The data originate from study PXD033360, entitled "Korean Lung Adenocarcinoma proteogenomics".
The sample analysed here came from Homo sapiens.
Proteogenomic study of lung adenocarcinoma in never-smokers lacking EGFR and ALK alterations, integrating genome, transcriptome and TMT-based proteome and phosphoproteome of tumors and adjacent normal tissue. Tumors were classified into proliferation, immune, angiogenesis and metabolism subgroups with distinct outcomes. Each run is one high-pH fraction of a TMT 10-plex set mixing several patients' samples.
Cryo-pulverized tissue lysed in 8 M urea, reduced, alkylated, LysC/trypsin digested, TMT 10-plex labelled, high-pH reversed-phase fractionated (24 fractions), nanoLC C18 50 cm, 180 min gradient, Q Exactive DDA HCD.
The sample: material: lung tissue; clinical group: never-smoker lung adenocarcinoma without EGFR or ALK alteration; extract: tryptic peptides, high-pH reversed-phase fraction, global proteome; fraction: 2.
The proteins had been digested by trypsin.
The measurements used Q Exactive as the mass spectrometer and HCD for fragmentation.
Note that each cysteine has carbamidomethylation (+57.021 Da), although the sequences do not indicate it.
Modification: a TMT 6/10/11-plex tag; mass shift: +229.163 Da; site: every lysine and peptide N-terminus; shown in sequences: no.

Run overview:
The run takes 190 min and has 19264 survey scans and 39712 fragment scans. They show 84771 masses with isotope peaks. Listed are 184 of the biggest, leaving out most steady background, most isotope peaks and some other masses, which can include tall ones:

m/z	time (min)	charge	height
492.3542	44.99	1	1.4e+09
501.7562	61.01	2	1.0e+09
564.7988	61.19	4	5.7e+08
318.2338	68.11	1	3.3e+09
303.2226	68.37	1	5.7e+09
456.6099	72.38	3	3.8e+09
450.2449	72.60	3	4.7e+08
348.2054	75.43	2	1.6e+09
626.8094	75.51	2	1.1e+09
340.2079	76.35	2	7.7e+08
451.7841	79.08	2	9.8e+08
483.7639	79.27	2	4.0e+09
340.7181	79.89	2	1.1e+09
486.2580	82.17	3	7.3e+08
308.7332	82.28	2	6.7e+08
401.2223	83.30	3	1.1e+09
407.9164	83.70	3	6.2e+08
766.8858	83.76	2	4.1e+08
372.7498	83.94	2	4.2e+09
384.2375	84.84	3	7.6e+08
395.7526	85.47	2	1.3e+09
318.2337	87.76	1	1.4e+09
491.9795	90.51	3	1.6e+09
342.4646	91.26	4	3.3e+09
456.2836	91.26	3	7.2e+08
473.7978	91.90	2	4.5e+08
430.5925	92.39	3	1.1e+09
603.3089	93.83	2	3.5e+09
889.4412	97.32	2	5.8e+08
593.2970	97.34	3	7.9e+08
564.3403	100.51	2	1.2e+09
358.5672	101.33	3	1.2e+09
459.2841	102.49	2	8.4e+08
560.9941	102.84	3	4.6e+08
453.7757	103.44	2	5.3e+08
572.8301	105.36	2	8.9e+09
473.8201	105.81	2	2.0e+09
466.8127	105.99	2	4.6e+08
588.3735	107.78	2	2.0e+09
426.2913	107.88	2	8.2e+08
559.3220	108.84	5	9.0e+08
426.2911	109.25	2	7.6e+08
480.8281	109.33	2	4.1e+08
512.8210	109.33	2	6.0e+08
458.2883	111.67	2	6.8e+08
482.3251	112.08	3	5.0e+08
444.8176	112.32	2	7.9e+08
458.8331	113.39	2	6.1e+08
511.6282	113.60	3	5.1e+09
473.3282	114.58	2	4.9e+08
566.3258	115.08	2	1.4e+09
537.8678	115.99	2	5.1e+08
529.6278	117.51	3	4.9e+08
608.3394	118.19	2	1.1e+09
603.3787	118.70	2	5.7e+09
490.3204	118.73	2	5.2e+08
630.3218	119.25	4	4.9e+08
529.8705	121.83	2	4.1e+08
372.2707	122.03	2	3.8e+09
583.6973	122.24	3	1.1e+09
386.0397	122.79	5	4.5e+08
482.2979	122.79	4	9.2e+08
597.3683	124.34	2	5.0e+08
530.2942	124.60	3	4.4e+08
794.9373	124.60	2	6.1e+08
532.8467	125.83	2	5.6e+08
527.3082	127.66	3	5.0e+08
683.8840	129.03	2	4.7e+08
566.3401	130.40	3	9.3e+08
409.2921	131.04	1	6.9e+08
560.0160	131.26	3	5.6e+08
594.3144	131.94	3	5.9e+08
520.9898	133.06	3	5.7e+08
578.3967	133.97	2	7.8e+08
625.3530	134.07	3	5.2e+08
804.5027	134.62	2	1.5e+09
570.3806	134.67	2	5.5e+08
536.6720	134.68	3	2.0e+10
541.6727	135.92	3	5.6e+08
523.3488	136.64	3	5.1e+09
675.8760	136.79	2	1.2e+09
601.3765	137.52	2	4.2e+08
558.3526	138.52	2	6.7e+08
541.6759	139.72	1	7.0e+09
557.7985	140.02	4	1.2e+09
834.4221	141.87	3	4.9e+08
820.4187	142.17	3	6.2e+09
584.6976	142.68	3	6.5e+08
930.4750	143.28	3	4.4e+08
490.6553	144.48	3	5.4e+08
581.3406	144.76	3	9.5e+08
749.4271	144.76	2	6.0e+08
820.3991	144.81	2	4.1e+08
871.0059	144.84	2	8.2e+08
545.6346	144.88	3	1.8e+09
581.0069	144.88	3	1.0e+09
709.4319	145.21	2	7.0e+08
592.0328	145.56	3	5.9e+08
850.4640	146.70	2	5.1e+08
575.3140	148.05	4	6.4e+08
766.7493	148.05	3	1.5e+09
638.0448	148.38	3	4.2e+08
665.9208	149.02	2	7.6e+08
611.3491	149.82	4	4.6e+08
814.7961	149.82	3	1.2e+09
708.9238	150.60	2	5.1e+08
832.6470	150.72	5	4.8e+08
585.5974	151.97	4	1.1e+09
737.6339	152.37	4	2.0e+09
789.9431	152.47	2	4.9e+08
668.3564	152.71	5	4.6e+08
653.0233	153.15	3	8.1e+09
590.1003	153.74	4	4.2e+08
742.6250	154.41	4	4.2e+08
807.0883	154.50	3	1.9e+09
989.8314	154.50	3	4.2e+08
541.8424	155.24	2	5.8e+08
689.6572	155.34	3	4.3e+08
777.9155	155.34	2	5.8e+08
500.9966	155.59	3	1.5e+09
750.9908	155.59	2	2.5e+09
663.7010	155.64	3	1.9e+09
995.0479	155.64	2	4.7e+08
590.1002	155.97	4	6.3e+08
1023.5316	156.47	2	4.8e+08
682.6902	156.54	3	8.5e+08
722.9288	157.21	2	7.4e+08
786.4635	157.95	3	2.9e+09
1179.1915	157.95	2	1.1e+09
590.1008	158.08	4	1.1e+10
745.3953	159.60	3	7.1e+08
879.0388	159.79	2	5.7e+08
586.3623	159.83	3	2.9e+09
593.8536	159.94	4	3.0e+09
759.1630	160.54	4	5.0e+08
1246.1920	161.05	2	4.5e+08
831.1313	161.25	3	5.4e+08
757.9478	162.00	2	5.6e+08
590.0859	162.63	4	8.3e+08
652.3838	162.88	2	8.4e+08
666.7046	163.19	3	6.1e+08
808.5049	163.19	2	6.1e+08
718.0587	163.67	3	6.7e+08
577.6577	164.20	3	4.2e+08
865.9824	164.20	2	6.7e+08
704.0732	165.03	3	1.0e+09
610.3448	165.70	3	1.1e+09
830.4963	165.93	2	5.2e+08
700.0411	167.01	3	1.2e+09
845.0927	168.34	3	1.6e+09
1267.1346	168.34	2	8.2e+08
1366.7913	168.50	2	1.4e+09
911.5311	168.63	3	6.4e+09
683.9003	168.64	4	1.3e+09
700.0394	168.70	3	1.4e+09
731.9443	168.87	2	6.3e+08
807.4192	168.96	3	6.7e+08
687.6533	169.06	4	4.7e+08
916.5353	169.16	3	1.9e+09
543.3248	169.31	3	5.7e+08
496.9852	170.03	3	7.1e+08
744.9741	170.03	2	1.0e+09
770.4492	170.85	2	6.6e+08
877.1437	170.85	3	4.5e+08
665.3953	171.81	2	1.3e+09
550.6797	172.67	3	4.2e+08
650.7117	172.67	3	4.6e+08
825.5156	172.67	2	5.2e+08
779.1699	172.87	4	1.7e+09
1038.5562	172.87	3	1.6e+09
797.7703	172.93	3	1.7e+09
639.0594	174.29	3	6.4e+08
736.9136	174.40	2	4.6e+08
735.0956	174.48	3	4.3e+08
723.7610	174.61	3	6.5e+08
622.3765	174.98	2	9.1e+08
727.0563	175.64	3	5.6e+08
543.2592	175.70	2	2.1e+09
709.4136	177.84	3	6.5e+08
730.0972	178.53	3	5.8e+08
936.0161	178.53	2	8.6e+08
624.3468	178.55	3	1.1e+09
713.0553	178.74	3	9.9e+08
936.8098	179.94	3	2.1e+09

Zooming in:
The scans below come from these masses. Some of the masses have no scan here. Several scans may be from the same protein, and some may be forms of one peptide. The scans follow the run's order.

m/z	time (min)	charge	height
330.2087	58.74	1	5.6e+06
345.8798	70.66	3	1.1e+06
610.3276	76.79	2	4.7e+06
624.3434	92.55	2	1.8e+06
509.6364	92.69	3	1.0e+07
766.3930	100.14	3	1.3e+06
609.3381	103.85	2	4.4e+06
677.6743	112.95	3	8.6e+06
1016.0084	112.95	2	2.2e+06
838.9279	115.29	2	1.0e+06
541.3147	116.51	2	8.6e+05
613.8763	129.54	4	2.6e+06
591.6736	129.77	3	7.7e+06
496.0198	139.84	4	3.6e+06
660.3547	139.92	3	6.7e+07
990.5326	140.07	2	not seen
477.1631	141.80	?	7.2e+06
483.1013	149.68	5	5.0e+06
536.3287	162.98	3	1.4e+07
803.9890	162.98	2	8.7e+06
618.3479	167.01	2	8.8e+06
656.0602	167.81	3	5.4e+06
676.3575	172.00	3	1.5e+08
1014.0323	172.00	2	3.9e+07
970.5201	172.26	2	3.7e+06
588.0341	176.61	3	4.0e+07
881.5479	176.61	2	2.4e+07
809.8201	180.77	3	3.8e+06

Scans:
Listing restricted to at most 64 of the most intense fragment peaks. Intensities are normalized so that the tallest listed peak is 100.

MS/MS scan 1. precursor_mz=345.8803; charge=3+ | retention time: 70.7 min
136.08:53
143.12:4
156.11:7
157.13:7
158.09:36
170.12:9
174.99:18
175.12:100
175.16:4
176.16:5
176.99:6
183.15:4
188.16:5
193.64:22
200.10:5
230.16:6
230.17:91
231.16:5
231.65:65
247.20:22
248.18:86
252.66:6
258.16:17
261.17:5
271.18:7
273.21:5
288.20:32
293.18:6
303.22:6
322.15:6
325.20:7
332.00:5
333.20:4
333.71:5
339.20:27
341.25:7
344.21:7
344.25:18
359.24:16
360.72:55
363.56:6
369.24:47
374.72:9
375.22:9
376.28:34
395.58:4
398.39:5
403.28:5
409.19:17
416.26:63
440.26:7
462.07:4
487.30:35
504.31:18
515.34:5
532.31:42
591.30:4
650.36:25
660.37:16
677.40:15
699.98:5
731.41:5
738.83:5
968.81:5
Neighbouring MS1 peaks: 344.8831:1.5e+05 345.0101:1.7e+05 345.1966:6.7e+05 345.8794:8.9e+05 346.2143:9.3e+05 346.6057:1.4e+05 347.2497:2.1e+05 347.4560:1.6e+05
Interpreted peaks: 175.12 is y1+ | 288.20 is y2+ | 359.24 is y3+ | 416.26 is y4+ | 487.30 is y5+ | 650.36 is y6+ | 193.64 is b1++ | 677.40 is b4+ | 339.20 is b4++ | 374.72 is b5++ | 158.09 is y1-NH3+ | 271.18 is y2-NH3+ | 532.31 is b2-NH3+ | 660.37 is b4-NH3+ | 731.41 is b5-NH3+ | 200.10 is int(AGA) | 136.08 is immonium Y | 230.17 is intact tag
Call: RYAGALR
Confidence: high, 99%

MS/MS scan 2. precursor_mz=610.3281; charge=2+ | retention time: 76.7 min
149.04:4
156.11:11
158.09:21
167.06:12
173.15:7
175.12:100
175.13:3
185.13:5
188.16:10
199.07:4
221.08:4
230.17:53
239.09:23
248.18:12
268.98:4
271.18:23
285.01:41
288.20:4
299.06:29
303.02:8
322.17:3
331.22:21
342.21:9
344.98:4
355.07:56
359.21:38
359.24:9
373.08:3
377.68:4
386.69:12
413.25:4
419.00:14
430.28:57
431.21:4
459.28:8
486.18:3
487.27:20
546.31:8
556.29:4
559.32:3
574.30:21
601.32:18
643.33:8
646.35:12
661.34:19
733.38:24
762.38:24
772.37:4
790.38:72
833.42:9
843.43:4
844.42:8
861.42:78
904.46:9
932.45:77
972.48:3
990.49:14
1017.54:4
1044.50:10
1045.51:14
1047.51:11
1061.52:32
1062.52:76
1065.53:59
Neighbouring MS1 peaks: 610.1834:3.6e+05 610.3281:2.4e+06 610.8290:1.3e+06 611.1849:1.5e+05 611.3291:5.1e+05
Interpreted peaks: 175.12 is y1+ | 288.20 is y2+ | 359.24 is y3+ | 430.28 is y4+ | 559.32 is y5+ | 646.35 is y6+ | 733.38 is y7+ | 359.21 is b1+ | 487.27 is b2+ | 574.30 is b3+ | 661.34 is b4+ | 790.38 is b5+ | 861.42 is b6+ | 932.45 is b7+ | 158.09 is y1-NH3+ | 271.18 is y2-NH3+ | 342.21 is y3-NH3+ | 413.25 is y4-NH3+ | 843.43 is y8-H2O+ | 844.42 is y8-NH3+ | 556.29 is b3-H2O+ | 643.33 is b4-H2O+ | 772.37 is b5-H2O+ | 331.22 is a1+ | 459.28 is a2+ | 546.31 is a3+ | 762.38 is a5+ | 833.42 is a6+ | 904.46 is a7+ | 601.32 is parent-H2O++ | 185.13 is int(AL) | 230.17 is intact tag
Call: EQSSEAALR
Confidence: high, 99%

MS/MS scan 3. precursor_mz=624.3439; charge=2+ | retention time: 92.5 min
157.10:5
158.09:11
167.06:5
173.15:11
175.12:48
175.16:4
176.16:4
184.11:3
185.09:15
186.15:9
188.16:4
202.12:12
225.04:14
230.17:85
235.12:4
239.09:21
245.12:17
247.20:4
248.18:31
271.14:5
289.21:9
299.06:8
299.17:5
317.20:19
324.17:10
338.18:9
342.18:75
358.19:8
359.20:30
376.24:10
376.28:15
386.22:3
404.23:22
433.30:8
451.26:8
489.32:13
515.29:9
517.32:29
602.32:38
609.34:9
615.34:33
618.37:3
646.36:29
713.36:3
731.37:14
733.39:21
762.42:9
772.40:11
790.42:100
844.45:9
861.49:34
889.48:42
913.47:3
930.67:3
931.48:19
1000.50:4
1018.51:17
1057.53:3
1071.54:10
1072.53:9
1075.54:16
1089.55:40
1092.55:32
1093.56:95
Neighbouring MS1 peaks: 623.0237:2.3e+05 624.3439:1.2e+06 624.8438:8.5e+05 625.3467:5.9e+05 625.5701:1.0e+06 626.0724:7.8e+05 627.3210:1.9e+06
Interpreted peaks: 175.12 is y1+ | 359.20 is y3+ | 515.29 is y5+ | 602.32 is y6+ | 731.37 is y7+ | 844.45 is y8+ | 931.48 is y9+ | 317.20 is b1+ | 404.23 is b2+ | 517.32 is b3+ | 646.36 is b4+ | 733.39 is b5+ | 790.42 is b6+ | 889.48 is b7+ | 158.09 is y1-NH3+ | 245.12 is y2-NH3+ | 342.18 is y3-NH3+ | 713.36 is y7-H2O+ | 913.47 is y9-H2O+ | 386.22 is b2-H2O+ | 772.40 is b6-H2O+ | 289.21 is a1+ | 376.24 is a2+ | 489.32 is a3+ | 618.37 is a4+ | 762.42 is a6+ | 861.49 is a7+ | 615.34 is parent-H2O++ | 157.10 is int(GV) | 185.09 is int(PS) | 230.17 is intact tag
Call: SSLESGVPSR
Confidence: high, 99%

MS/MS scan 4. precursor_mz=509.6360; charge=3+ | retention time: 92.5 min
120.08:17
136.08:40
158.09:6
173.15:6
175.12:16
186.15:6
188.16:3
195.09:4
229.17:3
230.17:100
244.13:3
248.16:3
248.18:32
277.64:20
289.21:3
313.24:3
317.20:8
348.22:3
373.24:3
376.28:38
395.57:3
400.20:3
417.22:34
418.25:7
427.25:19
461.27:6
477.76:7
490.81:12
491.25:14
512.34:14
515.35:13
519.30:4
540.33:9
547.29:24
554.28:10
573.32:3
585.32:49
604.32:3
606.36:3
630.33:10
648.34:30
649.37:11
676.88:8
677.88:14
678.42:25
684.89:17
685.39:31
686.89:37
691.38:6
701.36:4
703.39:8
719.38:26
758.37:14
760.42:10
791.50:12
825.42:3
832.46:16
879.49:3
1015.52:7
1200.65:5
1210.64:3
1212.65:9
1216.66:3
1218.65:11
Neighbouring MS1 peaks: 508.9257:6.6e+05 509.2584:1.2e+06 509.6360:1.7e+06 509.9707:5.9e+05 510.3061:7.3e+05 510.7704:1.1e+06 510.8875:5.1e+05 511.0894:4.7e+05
Interpreted peaks: 376.28 is y1+ | 348.22 is y3++ | 490.81 is y6++ | 317.20 is b1+ | 418.25 is b2+ | 547.29 is b3+ | 648.34 is b4+ | 719.38 is b5+ | 832.46 is b6+ | 515.35 is y2-NH3+ | 678.42 is y3-NH3+ | 791.50 is y4-NH3+ | 630.33 is b4-H2O+ | 701.36 is b5-H2O+ | 289.21 is a1+ | 519.30 is a3+ | 691.38 is a5+ | 136.08 is immonium Y | 230.17 is intact tag
Call: STETALYRK
Confidence: high, 99%

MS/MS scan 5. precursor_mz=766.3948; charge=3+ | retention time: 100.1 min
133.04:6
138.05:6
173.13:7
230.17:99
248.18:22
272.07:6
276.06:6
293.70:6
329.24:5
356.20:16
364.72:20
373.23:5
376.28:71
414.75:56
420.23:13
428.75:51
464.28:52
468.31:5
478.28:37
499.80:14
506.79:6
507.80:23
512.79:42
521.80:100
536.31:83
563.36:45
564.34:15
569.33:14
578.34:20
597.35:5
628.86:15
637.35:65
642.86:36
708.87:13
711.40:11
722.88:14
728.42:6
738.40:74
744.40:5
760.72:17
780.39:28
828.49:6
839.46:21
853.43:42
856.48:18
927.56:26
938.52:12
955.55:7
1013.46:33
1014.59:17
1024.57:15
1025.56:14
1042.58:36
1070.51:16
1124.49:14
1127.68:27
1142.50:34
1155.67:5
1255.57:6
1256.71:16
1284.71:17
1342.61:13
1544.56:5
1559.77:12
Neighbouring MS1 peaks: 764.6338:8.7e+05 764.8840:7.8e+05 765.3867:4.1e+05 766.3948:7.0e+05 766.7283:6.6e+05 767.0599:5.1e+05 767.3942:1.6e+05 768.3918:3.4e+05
Interpreted peaks: 376.28 is y1+ | 536.31 is y2+ | 637.35 is y3+ | 738.40 is y4+ | 853.43 is y5+ | 1013.46 is y6+ | 1142.50 is y7+ | 1255.57 is y8+ | 1342.61 is y9+ | 329.24 is b1+ | 728.42 is b4+ | 364.72 is b4++ | 856.48 is b5+ | 428.75 is b5++ | 955.55 is b6+ | 478.28 is b6++ | 1042.58 is b7+ | 521.80 is b7++ | 1155.67 is b8+ | 578.34 is b8++ | 1284.71 is b9+ | 642.86 is b9++ | 722.88 is b10++ | 1559.77 is b11+ | 780.39 is b11++ | 1124.49 is y7-H2O+ | 468.31 is b2-NH3+ | 597.35 is b3-NH3+ | 711.40 is b4-NH3+ | 356.20 is b4-NH3++ | 839.46 is b5-NH3+ | 420.23 is b5-NH3++ | 938.52 is b6-NH3+ | 1024.57 is b7-H2O+ | 1025.56 is b7-NH3+ | 512.79 is b7-H2O++ | 569.33 is b8-H2O++ | 828.49 is a5+ | 927.56 is a6+ | 1014.59 is a7+ | 1127.68 is a8+ | 1256.71 is a9+ | 760.72 is parent-NH3+++ | 276.06 is int(CD) | 133.04 is immonium C(cam) | 230.17 is intact tag
Call: VRENQVSIECDTTCK
Confidence: high, 99%

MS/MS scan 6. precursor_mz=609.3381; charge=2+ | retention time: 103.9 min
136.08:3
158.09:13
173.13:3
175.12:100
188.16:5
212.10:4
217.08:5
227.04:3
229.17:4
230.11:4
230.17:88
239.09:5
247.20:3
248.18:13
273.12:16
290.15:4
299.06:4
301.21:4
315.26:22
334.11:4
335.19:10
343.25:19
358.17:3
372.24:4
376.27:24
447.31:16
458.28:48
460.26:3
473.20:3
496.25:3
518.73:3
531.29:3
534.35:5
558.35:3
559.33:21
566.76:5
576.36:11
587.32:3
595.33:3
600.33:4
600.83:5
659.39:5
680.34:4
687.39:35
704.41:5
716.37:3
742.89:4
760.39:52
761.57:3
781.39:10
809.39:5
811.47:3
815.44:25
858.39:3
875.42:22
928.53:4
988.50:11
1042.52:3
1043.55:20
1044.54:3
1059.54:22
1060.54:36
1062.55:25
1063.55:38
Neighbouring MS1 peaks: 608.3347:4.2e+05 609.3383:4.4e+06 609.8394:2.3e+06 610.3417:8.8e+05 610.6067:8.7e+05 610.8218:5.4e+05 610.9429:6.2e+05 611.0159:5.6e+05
Interpreted peaks: 175.12 is y1+ | 290.15 is y2+ | 531.29 is y4+ | 760.39 is y6+ | 875.42 is y7+ | 343.25 is b1+ | 458.28 is b2+ | 559.33 is b3+ | 687.39 is b4+ | 815.44 is b5+ | 928.53 is b6+ | 1043.55 is b7+ | 158.09 is y1-NH3+ | 273.12 is y2-NH3+ | 858.39 is y7-NH3+ | 315.26 is a1+ | 659.39 is a4+ | 600.33 is parent-H2O++ | 212.10 is int(TQ-H2O) | 217.08 is int(DT) | 230.11 is int(TQ) | 358.17 is int(TQQ) | 473.20 is int(DTQQ) | 230.17 is intact tag | 600.83 is parent-H2O++ isotope
Call: IDTQQLDR
Confidence: high, 99%

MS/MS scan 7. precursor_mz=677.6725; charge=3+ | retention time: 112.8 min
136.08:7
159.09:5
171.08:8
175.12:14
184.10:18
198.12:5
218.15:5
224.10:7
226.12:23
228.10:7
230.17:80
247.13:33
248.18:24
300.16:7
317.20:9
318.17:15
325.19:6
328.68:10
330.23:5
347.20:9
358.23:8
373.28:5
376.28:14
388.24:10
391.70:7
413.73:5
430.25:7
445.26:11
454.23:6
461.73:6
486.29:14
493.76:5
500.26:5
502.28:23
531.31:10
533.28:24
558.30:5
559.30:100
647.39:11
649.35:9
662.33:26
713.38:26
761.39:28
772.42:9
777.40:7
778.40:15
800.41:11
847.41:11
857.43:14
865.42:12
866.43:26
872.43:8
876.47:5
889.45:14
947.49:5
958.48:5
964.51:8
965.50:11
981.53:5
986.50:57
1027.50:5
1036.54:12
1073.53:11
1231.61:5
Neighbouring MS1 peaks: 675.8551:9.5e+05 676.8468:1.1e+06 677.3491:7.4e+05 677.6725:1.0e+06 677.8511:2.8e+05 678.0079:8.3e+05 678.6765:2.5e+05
Interpreted peaks: 175.12 is y1+ | 347.20 is y3+ | 533.28 is y4+ | 662.33 is y5+ | 761.39 is y6+ | 889.45 is y7+ | 986.50 is y8+ | 493.76 is y8++ | 1073.53 is y9+ | 1231.61 is y11+ | 317.20 is b1+ | 388.24 is b2+ | 445.26 is b3+ | 502.28 is b4+ | 559.30 is b5+ | 713.38 is b7+ | 800.41 is b8+ | 857.43 is b9+ | 958.48 is b10+ | 872.43 is y7-NH3+ | 1027.50 is b11-H2O+ | 531.31 is a5+ | 772.42 is a8+ | 198.12 is int(PQ-CO) | 226.12 is int(PQ) | 325.19 is int(PQV) | 454.23 is int(PQVE) | 159.09 is immonium W | 230.17 is intact tag
Call: SAGGGPGSGTSPQVEWTAR
Confidence: high, 99%

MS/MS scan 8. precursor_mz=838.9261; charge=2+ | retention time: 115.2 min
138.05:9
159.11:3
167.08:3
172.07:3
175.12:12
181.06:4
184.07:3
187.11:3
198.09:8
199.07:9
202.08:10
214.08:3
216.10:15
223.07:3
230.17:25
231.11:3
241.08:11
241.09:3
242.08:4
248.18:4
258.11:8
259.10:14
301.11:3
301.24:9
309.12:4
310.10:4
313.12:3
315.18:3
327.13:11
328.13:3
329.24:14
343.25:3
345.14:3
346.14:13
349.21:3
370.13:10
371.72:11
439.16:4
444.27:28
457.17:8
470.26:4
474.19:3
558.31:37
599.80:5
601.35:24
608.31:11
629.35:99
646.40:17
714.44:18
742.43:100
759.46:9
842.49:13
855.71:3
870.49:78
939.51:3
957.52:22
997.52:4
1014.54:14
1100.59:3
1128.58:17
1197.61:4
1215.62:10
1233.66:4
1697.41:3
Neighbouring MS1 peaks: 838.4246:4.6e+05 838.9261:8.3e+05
Interpreted peaks: 329.24 is b1+ | 444.27 is b2+ | 558.31 is b3+ | 629.35 is b4+ | 742.43 is b5+ | 870.49 is b6+ | 957.52 is b7+ | 1014.54 is b8+ | 1128.58 is b9+ | 1215.62 is b10+ | 187.11 is y2-H2O+ | 939.51 is b7-H2O+ | 997.52 is b8-NH3+ | 1197.61 is b10-H2O+ | 301.24 is a1+ | 601.35 is a4+ | 714.44 is a5+ | 842.49 is a6+ | 1100.59 is a9+ | 172.07 is int(GN) | 184.07 is int(NS-H2O) | 198.09 is int(QS-H2O) | 202.08 is int(NS) | 216.10 is int(QS) | 241.09 is int(SGN-H2O) | 258.11 is int(QE) | 259.10 is int(SGN) | 301.11 is int(DNA) | 327.13 is int(SQE-H2O) | 345.14 is int(SQE) | 346.14 is int(SGNS) | 230.17 is intact tag
Call: VDNALQSGNSQESV
Confidence: fairly high, 90%

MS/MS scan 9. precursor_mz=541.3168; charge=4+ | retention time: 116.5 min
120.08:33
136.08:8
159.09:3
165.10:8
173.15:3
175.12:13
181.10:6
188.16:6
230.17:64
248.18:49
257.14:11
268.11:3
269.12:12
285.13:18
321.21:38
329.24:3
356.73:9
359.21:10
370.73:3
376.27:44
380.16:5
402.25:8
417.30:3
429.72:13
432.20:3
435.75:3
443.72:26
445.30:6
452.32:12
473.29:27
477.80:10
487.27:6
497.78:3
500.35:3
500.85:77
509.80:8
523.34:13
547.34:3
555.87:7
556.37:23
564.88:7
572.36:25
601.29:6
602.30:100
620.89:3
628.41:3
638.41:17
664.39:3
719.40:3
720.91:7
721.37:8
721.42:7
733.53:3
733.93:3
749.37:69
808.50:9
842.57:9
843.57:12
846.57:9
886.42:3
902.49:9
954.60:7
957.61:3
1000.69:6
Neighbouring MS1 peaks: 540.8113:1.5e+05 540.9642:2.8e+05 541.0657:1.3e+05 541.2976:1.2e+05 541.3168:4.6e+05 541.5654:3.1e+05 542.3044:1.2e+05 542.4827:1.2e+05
Interpreted peaks: 376.27 is y1+ | 733.53 is y2+ | 452.32 is y4++ | 1000.69 is y5+ | 500.85 is y5++ | 564.88 is y6++ | 638.41 is y7++ | 359.21 is b1+ | 487.27 is b3+ | 602.30 is b4+ | 749.37 is b5+ | 886.42 is b6+ | 443.72 is b6++ | 556.37 is y6-NH3++ | 402.25 is a2+ | 721.37 is a5+ | 257.14 is int(FH-CO) | 285.13 is int(FH) | 432.20 is int(FHF) | 120.08 is immonium F | 230.17 is intact tag
Call: EAGDFHFQPAVKK as its M+1 isotope
Confidence: high, 99%

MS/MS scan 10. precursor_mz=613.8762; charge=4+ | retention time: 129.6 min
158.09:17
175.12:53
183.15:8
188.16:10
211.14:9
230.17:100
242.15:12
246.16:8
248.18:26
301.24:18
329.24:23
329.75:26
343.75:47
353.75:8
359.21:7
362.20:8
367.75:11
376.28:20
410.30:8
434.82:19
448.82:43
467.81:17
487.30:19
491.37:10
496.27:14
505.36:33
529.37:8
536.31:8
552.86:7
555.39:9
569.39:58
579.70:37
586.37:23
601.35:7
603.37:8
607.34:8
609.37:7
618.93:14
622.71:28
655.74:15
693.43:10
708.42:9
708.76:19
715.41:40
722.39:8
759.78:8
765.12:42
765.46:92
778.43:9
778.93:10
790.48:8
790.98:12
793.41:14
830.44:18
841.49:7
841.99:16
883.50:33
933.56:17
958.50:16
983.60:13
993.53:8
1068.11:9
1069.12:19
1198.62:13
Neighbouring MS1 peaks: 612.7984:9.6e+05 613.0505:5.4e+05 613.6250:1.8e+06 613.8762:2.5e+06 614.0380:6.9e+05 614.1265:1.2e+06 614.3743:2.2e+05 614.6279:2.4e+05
Interpreted peaks: 175.12 is y1+ | 246.16 is y2+ | 487.30 is y4+ | 586.37 is y5+ | 715.41 is y6+ | 830.44 is y7+ | 958.50 is y8+ | 778.43 is y13++ | 883.50 is y15++ | 708.42 is y16+++ | 329.24 is b1+ | 343.75 is b2++ | 448.82 is b4++ | 505.36 is b5++ | 569.39 is b6++ | 618.93 is b7++ | 579.70 is b11+++ | 933.56 is b12++ | 622.71 is b12+++ | 655.74 is b13+++ | 693.43 is b14+++ | 158.09 is y1-NH3+ | 1198.62 is y10-NH3+ | 301.24 is a1+ | 609.37 is parent-NH3++++ | 183.15 is int(PL-CO) | 211.14 is int(PL) | 242.15 is int(LQ) | 230.17 is intact tag | 708.76 is y16+++ isotope | 778.93 is y13++ isotope
Call: VKPLLQVTRQDEVLQAR as its M+1 isotope
Confidence: high, 99%

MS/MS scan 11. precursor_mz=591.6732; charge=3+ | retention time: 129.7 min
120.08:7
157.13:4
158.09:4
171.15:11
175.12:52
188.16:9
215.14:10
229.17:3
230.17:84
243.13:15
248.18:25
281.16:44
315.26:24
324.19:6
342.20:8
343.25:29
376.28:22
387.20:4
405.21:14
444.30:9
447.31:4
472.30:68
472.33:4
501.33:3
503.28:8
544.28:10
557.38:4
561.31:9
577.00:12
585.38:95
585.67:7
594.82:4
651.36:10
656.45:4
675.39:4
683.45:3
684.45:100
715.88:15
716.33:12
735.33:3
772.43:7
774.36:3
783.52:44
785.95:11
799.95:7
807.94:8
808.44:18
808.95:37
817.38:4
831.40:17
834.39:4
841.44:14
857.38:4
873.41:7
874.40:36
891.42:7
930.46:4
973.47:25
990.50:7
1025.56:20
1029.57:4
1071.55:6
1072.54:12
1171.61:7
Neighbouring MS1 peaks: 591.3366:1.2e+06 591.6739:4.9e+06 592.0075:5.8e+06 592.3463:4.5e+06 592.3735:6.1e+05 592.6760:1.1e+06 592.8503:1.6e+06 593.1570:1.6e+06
Interpreted peaks: 175.12 is y1+ | 405.21 is y3+ | 561.31 is y4+ | 281.16 is y4++ | 891.42 is y8+ | 990.50 is y9+ | 594.82 is y11++ | 651.36 is y12++ | 715.88 is y13++ | 343.25 is b1+ | 472.30 is b2+ | 585.38 is b3+ | 684.45 is b4+ | 783.52 is b5+ | 799.95 is b13++ | 158.09 is y1-NH3+ | 387.20 is y3-H2O+ | 544.28 is y4-NH3+ | 716.33 is y6-NH3+ | 817.38 is y7-NH3+ | 873.41 is y8-H2O+ | 874.40 is y8-NH3+ | 973.47 is y9-NH3+ | 1071.55 is y10-H2O+ | 1072.54 is y10-NH3+ | 1171.61 is y11-NH3+ | 315.26 is a1+ | 444.30 is a2+ | 557.38 is a3+ | 656.45 is a4+ | 585.67 is parent-H2O+++ | 215.14 is int(EI-CO) | 243.13 is int(EI) | 324.19 is int(EIV-H2O) | 342.20 is int(EIV) | 230.17 is intact tag
Call: IEIVVVGTGDRTER
Confidence: high, 99%

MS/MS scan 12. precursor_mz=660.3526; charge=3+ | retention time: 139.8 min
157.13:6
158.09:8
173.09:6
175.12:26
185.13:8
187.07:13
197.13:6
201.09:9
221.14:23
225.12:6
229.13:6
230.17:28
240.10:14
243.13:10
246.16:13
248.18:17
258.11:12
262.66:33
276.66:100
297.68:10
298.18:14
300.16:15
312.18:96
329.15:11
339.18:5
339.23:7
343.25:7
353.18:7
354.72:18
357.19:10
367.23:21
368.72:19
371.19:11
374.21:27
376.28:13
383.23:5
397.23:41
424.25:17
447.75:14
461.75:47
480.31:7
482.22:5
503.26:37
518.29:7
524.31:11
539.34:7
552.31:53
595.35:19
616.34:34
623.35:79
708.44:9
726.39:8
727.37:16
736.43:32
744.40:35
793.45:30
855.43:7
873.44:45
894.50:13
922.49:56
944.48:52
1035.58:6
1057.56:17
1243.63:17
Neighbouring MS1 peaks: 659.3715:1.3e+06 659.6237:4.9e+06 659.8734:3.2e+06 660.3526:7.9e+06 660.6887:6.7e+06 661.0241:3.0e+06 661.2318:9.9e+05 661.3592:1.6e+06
Interpreted peaks: 175.12 is y1+ | 246.16 is y2+ | 374.21 is y3+ | 503.26 is y4+ | 616.34 is y5+ | 744.40 is y6+ | 873.44 is y7+ | 944.48 is y8+ | 1057.56 is y9+ | 1243.63 is y11+ | 367.23 is b1+ | 424.25 is b2+ | 552.31 is b3+ | 276.66 is b3++ | 623.35 is b4+ | 312.18 is b4++ | 736.43 is b5+ | 368.72 is b5++ | 793.45 is b6+ | 397.23 is b6++ | 922.49 is b7+ | 461.75 is b7++ | 1035.58 is b8+ | 518.29 is b8++ | 158.09 is y1-NH3+ | 229.13 is y2-NH3+ | 357.19 is y3-NH3+ | 726.39 is y6-H2O+ | 727.37 is y6-NH3+ | 855.43 is y7-H2O+ | 339.23 is a1+ | 524.31 is a3+ | 595.35 is a4+ | 708.44 is a5+ | 894.50 is a7+ | 157.13 is int(AL-CO) | 173.09 is int(AE-CO) | 185.13 is int(AL) | 187.07 is int(GE) | 201.09 is int(AE) | 225.12 is int(EL-H2O) | 240.10 is int(EQ-H2O) | 243.13 is int(EL) | 258.11 is int(EQ) | 300.16 is int(LGE) | 329.15 is int(AEQ) | 353.18 is int(EQL-H2O) | 371.19 is int(EQL) | 230.17 is intact tag
Call: HGQALGELAEQLEQAR
Confidence: high, 99%

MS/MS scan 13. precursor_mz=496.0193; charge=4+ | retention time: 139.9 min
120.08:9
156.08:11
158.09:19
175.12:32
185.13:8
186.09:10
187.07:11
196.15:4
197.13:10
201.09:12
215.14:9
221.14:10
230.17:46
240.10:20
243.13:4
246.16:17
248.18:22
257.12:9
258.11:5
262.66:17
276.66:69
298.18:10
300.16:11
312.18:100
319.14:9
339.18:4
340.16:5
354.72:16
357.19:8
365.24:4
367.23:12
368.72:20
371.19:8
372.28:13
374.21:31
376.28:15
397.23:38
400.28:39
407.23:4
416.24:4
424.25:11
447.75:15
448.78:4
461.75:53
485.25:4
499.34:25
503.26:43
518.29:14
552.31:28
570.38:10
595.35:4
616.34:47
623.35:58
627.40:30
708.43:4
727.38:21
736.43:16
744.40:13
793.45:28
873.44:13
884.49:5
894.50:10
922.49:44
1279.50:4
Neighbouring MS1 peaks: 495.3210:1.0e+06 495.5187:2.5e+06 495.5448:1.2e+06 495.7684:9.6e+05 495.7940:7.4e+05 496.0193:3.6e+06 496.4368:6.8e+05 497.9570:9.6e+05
Interpreted peaks: 175.12 is y1+ | 246.16 is y2+ | 374.21 is y3+ | 503.26 is y4+ | 616.34 is y5+ | 744.40 is y6+ | 873.44 is y7+ | 367.23 is b1+ | 424.25 is b2+ | 552.31 is b3+ | 276.66 is b3++ | 623.35 is b4+ | 312.18 is b4++ | 736.43 is b5+ | 368.72 is b5++ | 793.45 is b6+ | 397.23 is b6++ | 922.49 is b7+ | 461.75 is b7++ | 518.29 is b8++ | 158.09 is y1-NH3+ | 357.19 is y3-NH3+ | 485.25 is y4-H2O+ | 727.38 is y6-NH3+ | 595.35 is a4+ | 708.43 is a5+ | 894.50 is a7+ | 185.13 is int(AL) | 186.09 is int(GQ) | 187.07 is int(GE) | 201.09 is int(AE) | 215.14 is int(EL-CO) | 240.10 is int(EQ-H2O) | 243.13 is int(EL) | 257.12 is int(GQA) | 258.11 is int(EQ) | 300.16 is int(LGE) | 371.19 is int(EQL) | 230.17 is intact tag
Call: HGQALGELAEQLEQAR as its M+2 isotope
Confidence: high, 99%

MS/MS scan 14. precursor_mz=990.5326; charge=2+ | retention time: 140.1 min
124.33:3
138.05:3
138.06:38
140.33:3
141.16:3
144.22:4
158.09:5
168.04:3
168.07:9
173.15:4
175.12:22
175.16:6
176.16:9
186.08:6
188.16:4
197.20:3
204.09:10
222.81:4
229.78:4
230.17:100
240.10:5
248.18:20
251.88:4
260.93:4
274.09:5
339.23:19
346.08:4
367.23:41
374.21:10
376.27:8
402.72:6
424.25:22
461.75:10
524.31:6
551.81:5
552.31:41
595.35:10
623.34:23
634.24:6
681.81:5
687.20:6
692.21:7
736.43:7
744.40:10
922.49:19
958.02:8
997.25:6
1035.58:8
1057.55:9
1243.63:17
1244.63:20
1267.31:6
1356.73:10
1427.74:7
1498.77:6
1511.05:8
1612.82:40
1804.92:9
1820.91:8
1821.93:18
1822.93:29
Interpreted peaks: 175.12 is y1+ | 374.21 is y3+ | 744.40 is y6+ | 1057.55 is y9+ | 1243.63 is y11+ | 1427.74 is y13+ | 1612.82 is y15+ | 367.23 is b1+ | 424.25 is b2+ | 552.31 is b3+ | 623.34 is b4+ | 736.43 is b5+ | 922.49 is b7+ | 1035.58 is b8+ | 1804.92 is b15+ | 158.09 is y1-NH3+ | 339.23 is a1+ | 524.31 is a3+ | 595.35 is a4+ | 230.17 is intact tag | 1244.63 is y11+ isotope
Call: HGQALGELAEQLEQAR as its M+1 isotope
Confidence: high, 99%

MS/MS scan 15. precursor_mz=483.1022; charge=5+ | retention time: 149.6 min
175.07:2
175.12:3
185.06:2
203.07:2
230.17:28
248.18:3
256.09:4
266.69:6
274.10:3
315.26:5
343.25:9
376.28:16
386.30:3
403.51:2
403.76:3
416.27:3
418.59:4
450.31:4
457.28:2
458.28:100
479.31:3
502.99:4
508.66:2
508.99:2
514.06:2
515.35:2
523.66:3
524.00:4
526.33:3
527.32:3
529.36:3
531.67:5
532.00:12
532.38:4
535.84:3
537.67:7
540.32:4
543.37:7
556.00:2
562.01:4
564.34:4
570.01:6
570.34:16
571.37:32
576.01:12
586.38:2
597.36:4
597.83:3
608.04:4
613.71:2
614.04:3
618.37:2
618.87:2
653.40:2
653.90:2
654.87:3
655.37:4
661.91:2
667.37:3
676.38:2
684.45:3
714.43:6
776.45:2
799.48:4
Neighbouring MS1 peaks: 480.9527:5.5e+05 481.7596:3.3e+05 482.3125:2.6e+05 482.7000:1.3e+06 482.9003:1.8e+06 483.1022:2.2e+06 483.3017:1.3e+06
Interpreted peaks: 376.28 is y1+ | 532.38 is y2+ | 266.69 is y2++ | 535.84 is y7++ | 508.66 is y11+++ | 537.67 is y12+++ | 576.01 is y13+++ | 613.71 is y14+++ | 343.25 is b1+ | 458.28 is b2+ | 571.37 is b3+ | 684.45 is b4+ | 799.48 is b5+ | 515.35 is y2-NH3+ | 527.32 is y7-NH3++ | 661.91 is y9-NH3++ | 315.26 is a1+ | 543.37 is a3+ | 175.07 is int(DS-CO) | 185.06 is int(DS-H2O) | 203.07 is int(DS) | 256.09 is int(DSA-H2O) | 274.10 is int(DSA) | 230.17 is intact tag | 508.99 is y11+++ isotope | 614.04 is y14+++ isotope
Call: IDILDSALLRPGRIDRK as its M+2 isotope
Confidence: high, 99%

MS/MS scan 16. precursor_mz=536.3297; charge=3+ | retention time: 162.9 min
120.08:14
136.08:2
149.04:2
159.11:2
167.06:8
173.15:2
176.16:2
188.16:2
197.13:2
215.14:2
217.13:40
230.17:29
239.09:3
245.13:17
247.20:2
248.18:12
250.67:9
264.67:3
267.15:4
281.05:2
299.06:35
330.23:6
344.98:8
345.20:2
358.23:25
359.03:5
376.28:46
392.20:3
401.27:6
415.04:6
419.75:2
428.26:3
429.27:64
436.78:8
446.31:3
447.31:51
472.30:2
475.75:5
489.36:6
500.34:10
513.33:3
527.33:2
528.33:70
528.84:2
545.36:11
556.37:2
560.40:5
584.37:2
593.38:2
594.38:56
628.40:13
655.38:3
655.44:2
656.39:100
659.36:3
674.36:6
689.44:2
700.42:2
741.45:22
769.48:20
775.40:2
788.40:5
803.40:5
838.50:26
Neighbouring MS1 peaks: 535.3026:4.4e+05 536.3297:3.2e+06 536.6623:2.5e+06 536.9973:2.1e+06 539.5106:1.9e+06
Interpreted peaks: 376.28 is y1+ | 447.31 is y2+ | 594.38 is y3+ | 741.45 is y4+ | 838.50 is y5+ | 419.75 is y5++ | 358.23 is b1+ | 429.27 is b2+ | 528.33 is b3+ | 656.39 is b4+ | 769.48 is b5+ | 330.23 is a1+ | 401.27 is a2+ | 500.34 is a3+ | 628.40 is a4+ | 217.13 is int(PF-CO) | 245.13 is int(PF) | 392.20 is int(PFF) | 120.08 is immonium F | 230.17 is intact tag
Call: QAVQIPFFAK
Confidence: high, 99%
Looks chimeric with: DLSEELEALK (3+), giving 489.36 is y2+ | 560.40 is y3+ | 674.36 is b4+ | 689.44 is y4+ | 803.40 is b5+

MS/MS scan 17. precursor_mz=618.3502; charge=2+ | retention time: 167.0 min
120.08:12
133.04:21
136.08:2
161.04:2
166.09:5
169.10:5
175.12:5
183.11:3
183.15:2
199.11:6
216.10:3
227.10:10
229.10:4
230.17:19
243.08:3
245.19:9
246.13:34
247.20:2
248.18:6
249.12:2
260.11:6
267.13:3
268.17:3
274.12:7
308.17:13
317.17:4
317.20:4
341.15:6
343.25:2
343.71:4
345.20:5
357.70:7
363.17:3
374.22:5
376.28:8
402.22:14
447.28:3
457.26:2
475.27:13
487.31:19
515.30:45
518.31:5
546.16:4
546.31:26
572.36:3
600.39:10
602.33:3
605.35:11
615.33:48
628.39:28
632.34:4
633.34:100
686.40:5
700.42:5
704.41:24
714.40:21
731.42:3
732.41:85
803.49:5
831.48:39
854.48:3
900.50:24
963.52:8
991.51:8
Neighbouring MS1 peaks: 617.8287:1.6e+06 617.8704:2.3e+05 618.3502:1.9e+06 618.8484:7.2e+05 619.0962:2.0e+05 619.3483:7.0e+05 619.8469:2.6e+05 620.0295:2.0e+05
Interpreted peaks: 245.19 is y2+ | 317.20 is b1+ | 374.22 is b2+ | 475.27 is b3+ | 546.31 is b4+ | 633.34 is b5+ | 732.41 is b6+ | 831.48 is b7+ | 991.51 is b8+ | 457.26 is b3-H2O+ | 615.33 is b5-H2O+ | 714.40 is b6-H2O+ | 447.28 is a3+ | 518.31 is a4+ | 605.35 is a5+ | 704.41 is a6+ | 803.49 is a7+ | 963.52 is a8+ | 246.13 is int(CL-CO) | 260.11 is int(VC) | 274.12 is int(CL) | 133.04 is immonium C(cam) | 230.17 is intact tag
Call: SGTASVVCLL
Confidence: fairly high, 90%

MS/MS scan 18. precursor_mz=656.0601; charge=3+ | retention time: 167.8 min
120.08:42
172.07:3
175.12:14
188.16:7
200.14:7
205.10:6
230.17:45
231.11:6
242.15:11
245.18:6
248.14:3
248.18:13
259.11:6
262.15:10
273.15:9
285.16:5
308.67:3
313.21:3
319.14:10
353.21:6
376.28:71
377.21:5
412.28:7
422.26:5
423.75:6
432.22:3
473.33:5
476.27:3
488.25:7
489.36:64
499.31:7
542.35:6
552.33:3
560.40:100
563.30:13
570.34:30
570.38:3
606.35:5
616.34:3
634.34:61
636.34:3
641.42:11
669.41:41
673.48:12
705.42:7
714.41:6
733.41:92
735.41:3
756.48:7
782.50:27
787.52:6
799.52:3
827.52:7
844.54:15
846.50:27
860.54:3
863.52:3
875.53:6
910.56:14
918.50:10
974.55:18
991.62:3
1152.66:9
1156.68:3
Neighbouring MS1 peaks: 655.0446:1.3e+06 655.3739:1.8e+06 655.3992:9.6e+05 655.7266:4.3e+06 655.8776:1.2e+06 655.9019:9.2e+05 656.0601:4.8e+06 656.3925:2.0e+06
Interpreted peaks: 376.28 is y1+ | 489.36 is y2+ | 245.18 is y2++ | 560.40 is y3+ | 673.48 is y4+ | 787.52 is y5+ | 844.54 is y6+ | 991.62 is y7+ | 377.21 is b1+ | 476.27 is b2+ | 563.30 is b3+ | 634.34 is b4+ | 733.41 is b5+ | 846.50 is b6+ | 974.55 is b7+ | 827.52 is y6-NH3+ | 412.28 is b2-CH4SO+ | 499.31 is b3-CH4SO+ | 570.34 is b4-CH4SO+ | 616.34 is b4-H2O+ | 669.41 is b5-CH4SO+ | 782.50 is b6-CH4SO+ | 910.56 is b7-CH4SO+ | 606.35 is a4+ | 705.42 is a5+ | 172.07 is int(GN) | 205.10 is int(FG) | 242.15 is int(LQ) | 285.16 is int(GNI) | 319.14 is int(FGN) | 432.22 is int(FGNI) | 120.08 is immonium F | 230.17 is intact tag
Call: M[Oxidation]VSAVLQFGNIALK as its M+1 isotope
Confidence: high, 99%

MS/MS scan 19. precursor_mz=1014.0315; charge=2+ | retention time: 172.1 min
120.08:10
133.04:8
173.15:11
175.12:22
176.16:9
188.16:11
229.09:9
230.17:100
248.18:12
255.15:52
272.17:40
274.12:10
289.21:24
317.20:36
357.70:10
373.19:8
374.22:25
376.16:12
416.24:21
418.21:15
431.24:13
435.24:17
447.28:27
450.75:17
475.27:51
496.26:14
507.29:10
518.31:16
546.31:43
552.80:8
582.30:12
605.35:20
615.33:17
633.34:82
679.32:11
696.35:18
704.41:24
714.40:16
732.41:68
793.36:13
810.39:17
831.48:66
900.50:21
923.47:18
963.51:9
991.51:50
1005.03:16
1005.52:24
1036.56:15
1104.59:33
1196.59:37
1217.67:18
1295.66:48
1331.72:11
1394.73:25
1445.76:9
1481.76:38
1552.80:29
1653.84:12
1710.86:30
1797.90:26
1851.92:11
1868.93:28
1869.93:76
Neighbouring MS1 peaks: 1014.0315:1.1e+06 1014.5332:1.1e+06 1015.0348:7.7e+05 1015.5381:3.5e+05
Relative to scan 17, the neutral mass is about 791.36 Da heavier. Shared peaks include scan 17's b1+, b2+, b3+, b4+, b5+, b6+, b7+ and b8+. Shifted by that mass: scan 17's y2+ to 1036.56 (y8+ here).
Interpreted peaks: 175.12 is y1+ | 272.17 is y2+ | 435.24 is y3+ | 582.30 is y4+ | 696.35 is y5+ | 810.39 is y6+ | 923.47 is y7+ | 1036.56 is y8+ | 1196.59 is y9+ | 1295.66 is y10+ | 1394.73 is y11+ | 1481.76 is y12+ | 1552.80 is y13+ | 1653.84 is y14+ | 1710.86 is y15+ | 317.20 is b1+ | 374.22 is b2+ | 475.27 is b3+ | 546.31 is b4+ | 633.34 is b5+ | 732.41 is b6+ | 831.48 is b7+ | 991.51 is b8+ | 1104.59 is b9+ | 1217.67 is b10+ | 1331.72 is b11+ | 1445.76 is b12+ | 255.15 is y2-NH3+ | 418.21 is y3-NH3+ | 679.32 is y5-NH3+ | 793.36 is y6-NH3+ | 615.33 is b5-H2O+ | 714.40 is b6-H2O+ | 289.21 is a1+ | 447.28 is a3+ | 518.31 is a4+ | 605.35 is a5+ | 704.41 is a6+ | 963.51 is a8+ | 1005.03 is parent-H2O++ | 1005.52 is parent-NH3++ | 229.09 is int(NN) | 274.12 is int(CL) | 373.19 is int(VCL) | 376.16 is int(NNF) | 120.08 is immonium F | 133.04 is immonium C(cam) | 230.17 is intact tag
Call: SGTASVVCLLNNFYPR
Confidence: high, 99%

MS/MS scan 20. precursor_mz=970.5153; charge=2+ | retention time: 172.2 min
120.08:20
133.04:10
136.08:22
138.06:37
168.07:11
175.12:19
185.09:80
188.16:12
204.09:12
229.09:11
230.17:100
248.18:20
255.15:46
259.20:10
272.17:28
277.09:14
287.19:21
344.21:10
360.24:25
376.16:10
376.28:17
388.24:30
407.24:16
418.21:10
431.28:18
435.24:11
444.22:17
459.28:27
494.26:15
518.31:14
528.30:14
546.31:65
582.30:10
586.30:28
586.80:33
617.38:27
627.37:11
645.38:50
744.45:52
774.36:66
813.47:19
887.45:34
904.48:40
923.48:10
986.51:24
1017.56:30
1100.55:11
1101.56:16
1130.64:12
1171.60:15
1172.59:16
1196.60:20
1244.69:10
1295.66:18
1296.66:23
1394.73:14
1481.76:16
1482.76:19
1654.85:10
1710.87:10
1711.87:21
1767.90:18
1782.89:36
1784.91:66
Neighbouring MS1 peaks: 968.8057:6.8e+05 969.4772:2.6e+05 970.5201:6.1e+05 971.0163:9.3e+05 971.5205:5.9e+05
Against scan 19, the neutral mass is about 87.03 Da lighter. Shared peaks include scan 19's y2+, y3+, y4+, y7+, y9+, y10+, y11+ and y12+. Shifted by that mass: that scan's b2+ to 287.19 (b1+ here), b3+ to 388.24 (b2+ here), b4+ to 459.28 (b3+ here), b5+ to 546.31 (b4+ here), b6+ to 645.38 (b5+ here).
Interpreted peaks: 175.12 is y1+ | 272.17 is y2+ | 435.24 is y3+ | 582.30 is y4+ | 923.48 is y7+ | 1196.60 is y9+ | 1295.66 is y10+ | 1394.73 is y11+ | 1481.76 is y12+ | 287.19 is b1+ | 388.24 is b2+ | 459.28 is b3+ | 546.31 is b4+ | 645.38 is b5+ | 744.45 is b6+ | 904.48 is b7+ | 1017.56 is b8+ | 1130.64 is b9+ | 1244.69 is b10+ | 255.15 is y2-NH3+ | 418.21 is y3-NH3+ | 528.30 is b4-H2O+ | 627.37 is b5-H2O+ | 259.20 is a1+ | 360.24 is a2+ | 431.28 is a3+ | 518.31 is a4+ | 617.38 is a5+ | 229.09 is int(NN) | 376.16 is int(NNF) | 120.08 is immonium F | 133.04 is immonium C(cam) | 136.08 is immonium Y | 230.17 is intact tag | 1296.66 is y10+ isotope | 1482.76 is y12+ isotope
Call: GTASVVCLLNNFYPR
Confidence: high, 99%

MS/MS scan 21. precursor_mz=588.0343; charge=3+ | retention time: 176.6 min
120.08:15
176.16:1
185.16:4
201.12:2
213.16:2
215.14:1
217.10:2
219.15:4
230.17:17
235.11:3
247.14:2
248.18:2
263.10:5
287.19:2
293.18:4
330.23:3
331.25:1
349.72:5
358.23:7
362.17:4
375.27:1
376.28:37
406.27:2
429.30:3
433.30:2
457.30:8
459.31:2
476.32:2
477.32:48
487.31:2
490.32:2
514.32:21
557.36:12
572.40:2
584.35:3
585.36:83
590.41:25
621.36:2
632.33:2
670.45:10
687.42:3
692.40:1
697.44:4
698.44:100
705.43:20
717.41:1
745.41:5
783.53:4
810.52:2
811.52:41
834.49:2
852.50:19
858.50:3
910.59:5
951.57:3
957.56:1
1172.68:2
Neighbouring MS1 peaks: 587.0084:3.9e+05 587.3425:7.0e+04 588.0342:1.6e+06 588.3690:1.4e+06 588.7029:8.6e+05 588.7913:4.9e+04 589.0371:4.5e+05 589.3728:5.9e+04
Interpreted peaks: 376.28 is y1+ | 477.32 is y2+ | 590.41 is y3+ | 705.43 is y4+ | 852.50 is y5+ | 951.57 is y6+ | 287.19 is b1+ | 358.23 is b2+ | 457.30 is b3+ | 514.32 is b4+ | 585.36 is b5+ | 698.44 is b6+ | 811.52 is b7+ | 910.59 is b8+ | 1172.68 is b10+ | 459.31 is y2-H2O+ | 572.40 is y3-H2O+ | 687.42 is y4-H2O+ | 834.49 is y5-H2O+ | 330.23 is a2+ | 429.30 is a3+ | 557.36 is a5+ | 670.45 is a6+ | 783.53 is a7+ | 185.16 is int(LV-CO) | 213.16 is int(LV) | 215.14 is int(LT) | 219.15 is int(VF-CO) | 235.11 is int(FD-CO) | 247.14 is int(VF) | 263.10 is int(FD) | 362.17 is int(VFD) | 120.08 is immonium F | 230.17 is intact tag
Call: GAVGALLVFDLTK
Confidence: high, 99%

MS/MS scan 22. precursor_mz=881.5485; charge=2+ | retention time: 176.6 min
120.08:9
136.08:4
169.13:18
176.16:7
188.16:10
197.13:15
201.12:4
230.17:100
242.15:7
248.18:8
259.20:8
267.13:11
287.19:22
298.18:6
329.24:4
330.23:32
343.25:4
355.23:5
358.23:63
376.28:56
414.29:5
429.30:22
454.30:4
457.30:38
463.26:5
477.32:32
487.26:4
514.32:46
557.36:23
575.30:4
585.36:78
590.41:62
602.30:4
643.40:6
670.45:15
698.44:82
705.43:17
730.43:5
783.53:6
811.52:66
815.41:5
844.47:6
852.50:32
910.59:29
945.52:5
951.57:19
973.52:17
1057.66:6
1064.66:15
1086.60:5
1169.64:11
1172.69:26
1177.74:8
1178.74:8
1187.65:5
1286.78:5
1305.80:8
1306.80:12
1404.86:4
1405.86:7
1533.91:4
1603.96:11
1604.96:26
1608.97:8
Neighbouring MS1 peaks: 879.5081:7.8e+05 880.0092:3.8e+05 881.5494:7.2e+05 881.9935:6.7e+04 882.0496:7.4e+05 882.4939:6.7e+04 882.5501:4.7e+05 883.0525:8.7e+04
Same neutral mass as scan 21, in a different charge state and at about the same time. Recurring here: scan 21's b8+, b10+, y1+, y2+, y3+, y4+, y5+ and y6+.
Interpreted peaks: 376.28 is y1+ | 477.32 is y2+ | 590.41 is y3+ | 705.43 is y4+ | 852.50 is y5+ | 951.57 is y6+ | 1064.66 is y7+ | 1177.74 is y8+ | 1305.80 is y10+ | 1404.86 is y11+ | 287.19 is b1+ | 358.23 is b2+ | 457.30 is b3+ | 514.32 is b4+ | 585.36 is b5+ | 698.44 is b6+ | 811.52 is b7+ | 910.59 is b8+ | 1057.66 is b9+ | 1172.69 is b10+ | 259.20 is a1+ | 330.23 is a2+ | 429.30 is a3+ | 557.36 is a5+ | 670.45 is a6+ | 783.53 is a7+ | 242.15 is int(GAL) | 355.23 is int(GALL) | 120.08 is immonium F | 230.17 is intact tag | 1178.74 is y8+ isotope | 1306.80 is y10+ isotope | 1405.86 is y11+ isotope
Call: GAVGALLVFDLTK
Confidence: high, 99%

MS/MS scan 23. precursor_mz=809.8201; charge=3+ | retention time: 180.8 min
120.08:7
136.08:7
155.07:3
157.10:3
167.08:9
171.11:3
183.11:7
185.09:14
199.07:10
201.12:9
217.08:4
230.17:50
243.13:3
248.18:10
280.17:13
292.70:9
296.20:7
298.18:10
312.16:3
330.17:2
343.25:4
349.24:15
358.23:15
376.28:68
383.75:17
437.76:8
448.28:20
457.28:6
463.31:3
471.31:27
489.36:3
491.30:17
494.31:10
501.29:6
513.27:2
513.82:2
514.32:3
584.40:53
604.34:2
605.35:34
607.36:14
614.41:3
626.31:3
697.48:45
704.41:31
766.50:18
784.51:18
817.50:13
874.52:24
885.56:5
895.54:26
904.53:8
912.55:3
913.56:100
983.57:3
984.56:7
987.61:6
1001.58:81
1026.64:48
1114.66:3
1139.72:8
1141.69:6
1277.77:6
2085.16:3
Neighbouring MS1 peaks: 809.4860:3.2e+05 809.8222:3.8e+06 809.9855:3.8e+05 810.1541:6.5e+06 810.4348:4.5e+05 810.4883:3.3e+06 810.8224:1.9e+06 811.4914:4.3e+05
Interpreted peaks: 376.28 is y1+ | 491.30 is y2+ | 605.35 is y3+ | 704.41 is y4+ | 817.50 is y5+ | 904.53 is y6+ | 1001.58 is y7+ | 501.29 is y7++ | 1114.66 is y8+ | 358.23 is b1+ | 471.31 is b2+ | 584.40 is b3+ | 697.48 is b4+ | 784.51 is b5+ | 913.56 is b6+ | 1026.64 is b7+ | 1139.72 is b8+ | 983.57 is y7-H2O+ | 984.56 is y7-NH3+ | 766.50 is b5-H2O+ | 895.54 is b6-H2O+ | 885.56 is a6+ | 157.10 is int(PS-CO) | 167.08 is int(PS-H2O) | 183.11 is int(IS-H2O) | 185.09 is int(PS) | 199.07 is int(SE-H2O) | 201.12 is int(IS) | 217.08 is int(SE) | 243.13 is int(EI) | 280.17 is int(SLP-H2O) | 298.18 is int(SLP) | 312.16 is int(ISE-H2O) | 330.17 is int(ISE) | 626.31 is int(PSIVND) | 230.17 is intact tag
Call: QIIISEIISSLPSIVNDK
Confidence: high, 99%

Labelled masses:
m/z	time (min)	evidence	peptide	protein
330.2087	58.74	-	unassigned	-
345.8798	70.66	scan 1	RYAGALR	USP14
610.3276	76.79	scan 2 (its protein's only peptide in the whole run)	EQSSEAALR	TRAPPC10 (rests on one peptide)
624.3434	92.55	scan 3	SSLESGVPSR	Immunoglobulin kappa light chain (P0DOX7) (or a close relative)
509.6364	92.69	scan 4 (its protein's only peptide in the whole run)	STETALYRK	FKBP8 (rests on one peptide)
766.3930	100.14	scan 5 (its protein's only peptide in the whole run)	VRENQVSIECDTTCK	NFXL1 (rests on one peptide)
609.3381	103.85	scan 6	IDTQQLDR	PCM1
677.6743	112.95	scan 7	SAGGGPGSGTSPQVEWTAR	MYH14
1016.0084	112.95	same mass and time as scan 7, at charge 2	SAGGGPGSGTSPQVEWTAR	MYH14
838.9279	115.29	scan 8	VDNALQSGNSQESV	Immunoglobulin kappa light chain (P0DOX7) (or a close relative)
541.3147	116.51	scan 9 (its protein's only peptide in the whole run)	EAGDFHFQPAVKK as its M+1 isotope	PTPN23 (rests on one peptide)
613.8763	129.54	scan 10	VKPLLQVTRQDEVLQAR as its M+1 isotope	MYH14
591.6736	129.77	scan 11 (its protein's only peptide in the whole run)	IEIVVVGTGDRTER	NDUFAF3 (rests on one peptide)
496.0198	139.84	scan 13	HGQALGELAEQLEQAR as its M+2 isotope	MYH14
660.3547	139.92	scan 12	HGQALGELAEQLEQAR	MYH14
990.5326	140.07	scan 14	HGQALGELAEQLEQAR as its M+1 isotope	MYH14
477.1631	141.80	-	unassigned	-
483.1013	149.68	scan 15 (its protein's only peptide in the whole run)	IDILDSALLRPGRIDRK as its M+2 isotope	PSMC5 (rests on one peptide)
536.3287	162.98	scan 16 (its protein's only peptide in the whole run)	QAVQIPFFAK	DPYD (rests on one peptide)
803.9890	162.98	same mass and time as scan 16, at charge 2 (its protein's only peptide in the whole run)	QAVQIPFFAK	DPYD (rests on one peptide)
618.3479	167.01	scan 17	SGTASVVCLL	Immunoglobulin kappa light chain (P0DOX7) (or a close relative)
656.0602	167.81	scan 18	M[Oxidation]VSAVLQFGNIALK as its M+1 isotope	MYH14
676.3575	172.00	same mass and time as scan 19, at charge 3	SGTASVVCLLNNFYPR	Immunoglobulin kappa light chain (P0DOX7) (or a close relative)
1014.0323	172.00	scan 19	SGTASVVCLLNNFYPR	Immunoglobulin kappa light chain (P0DOX7) (or a close relative)
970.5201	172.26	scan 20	GTASVVCLLNNFYPR	Immunoglobulin kappa light chain (P0DOX7) (or a close relative)
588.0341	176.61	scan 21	GAVGALLVFDLTK	RAB25
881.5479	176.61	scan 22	GAVGALLVFDLTK	RAB25
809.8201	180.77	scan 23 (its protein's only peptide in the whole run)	QIIISEIISSLPSIVNDK	PUM3 (rests on one peptide)

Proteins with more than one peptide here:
- Scans 3, 8, 17, 19 and 20: 5 peptides of Immunoglobulin kappa light chain (P0DOX7). These scans cover residues 52-61, 127-142 and 150-163 of its 214 residues. Each could also come from a close relative.
- Scans 7, 10, 12, 13, 14 and 18: 4 peptides of Myosin-14 (MYH14, Q7Z406). These scans cover residues 35-53, 368-381, 858-874 and 1218-1233 of its 1995 residues.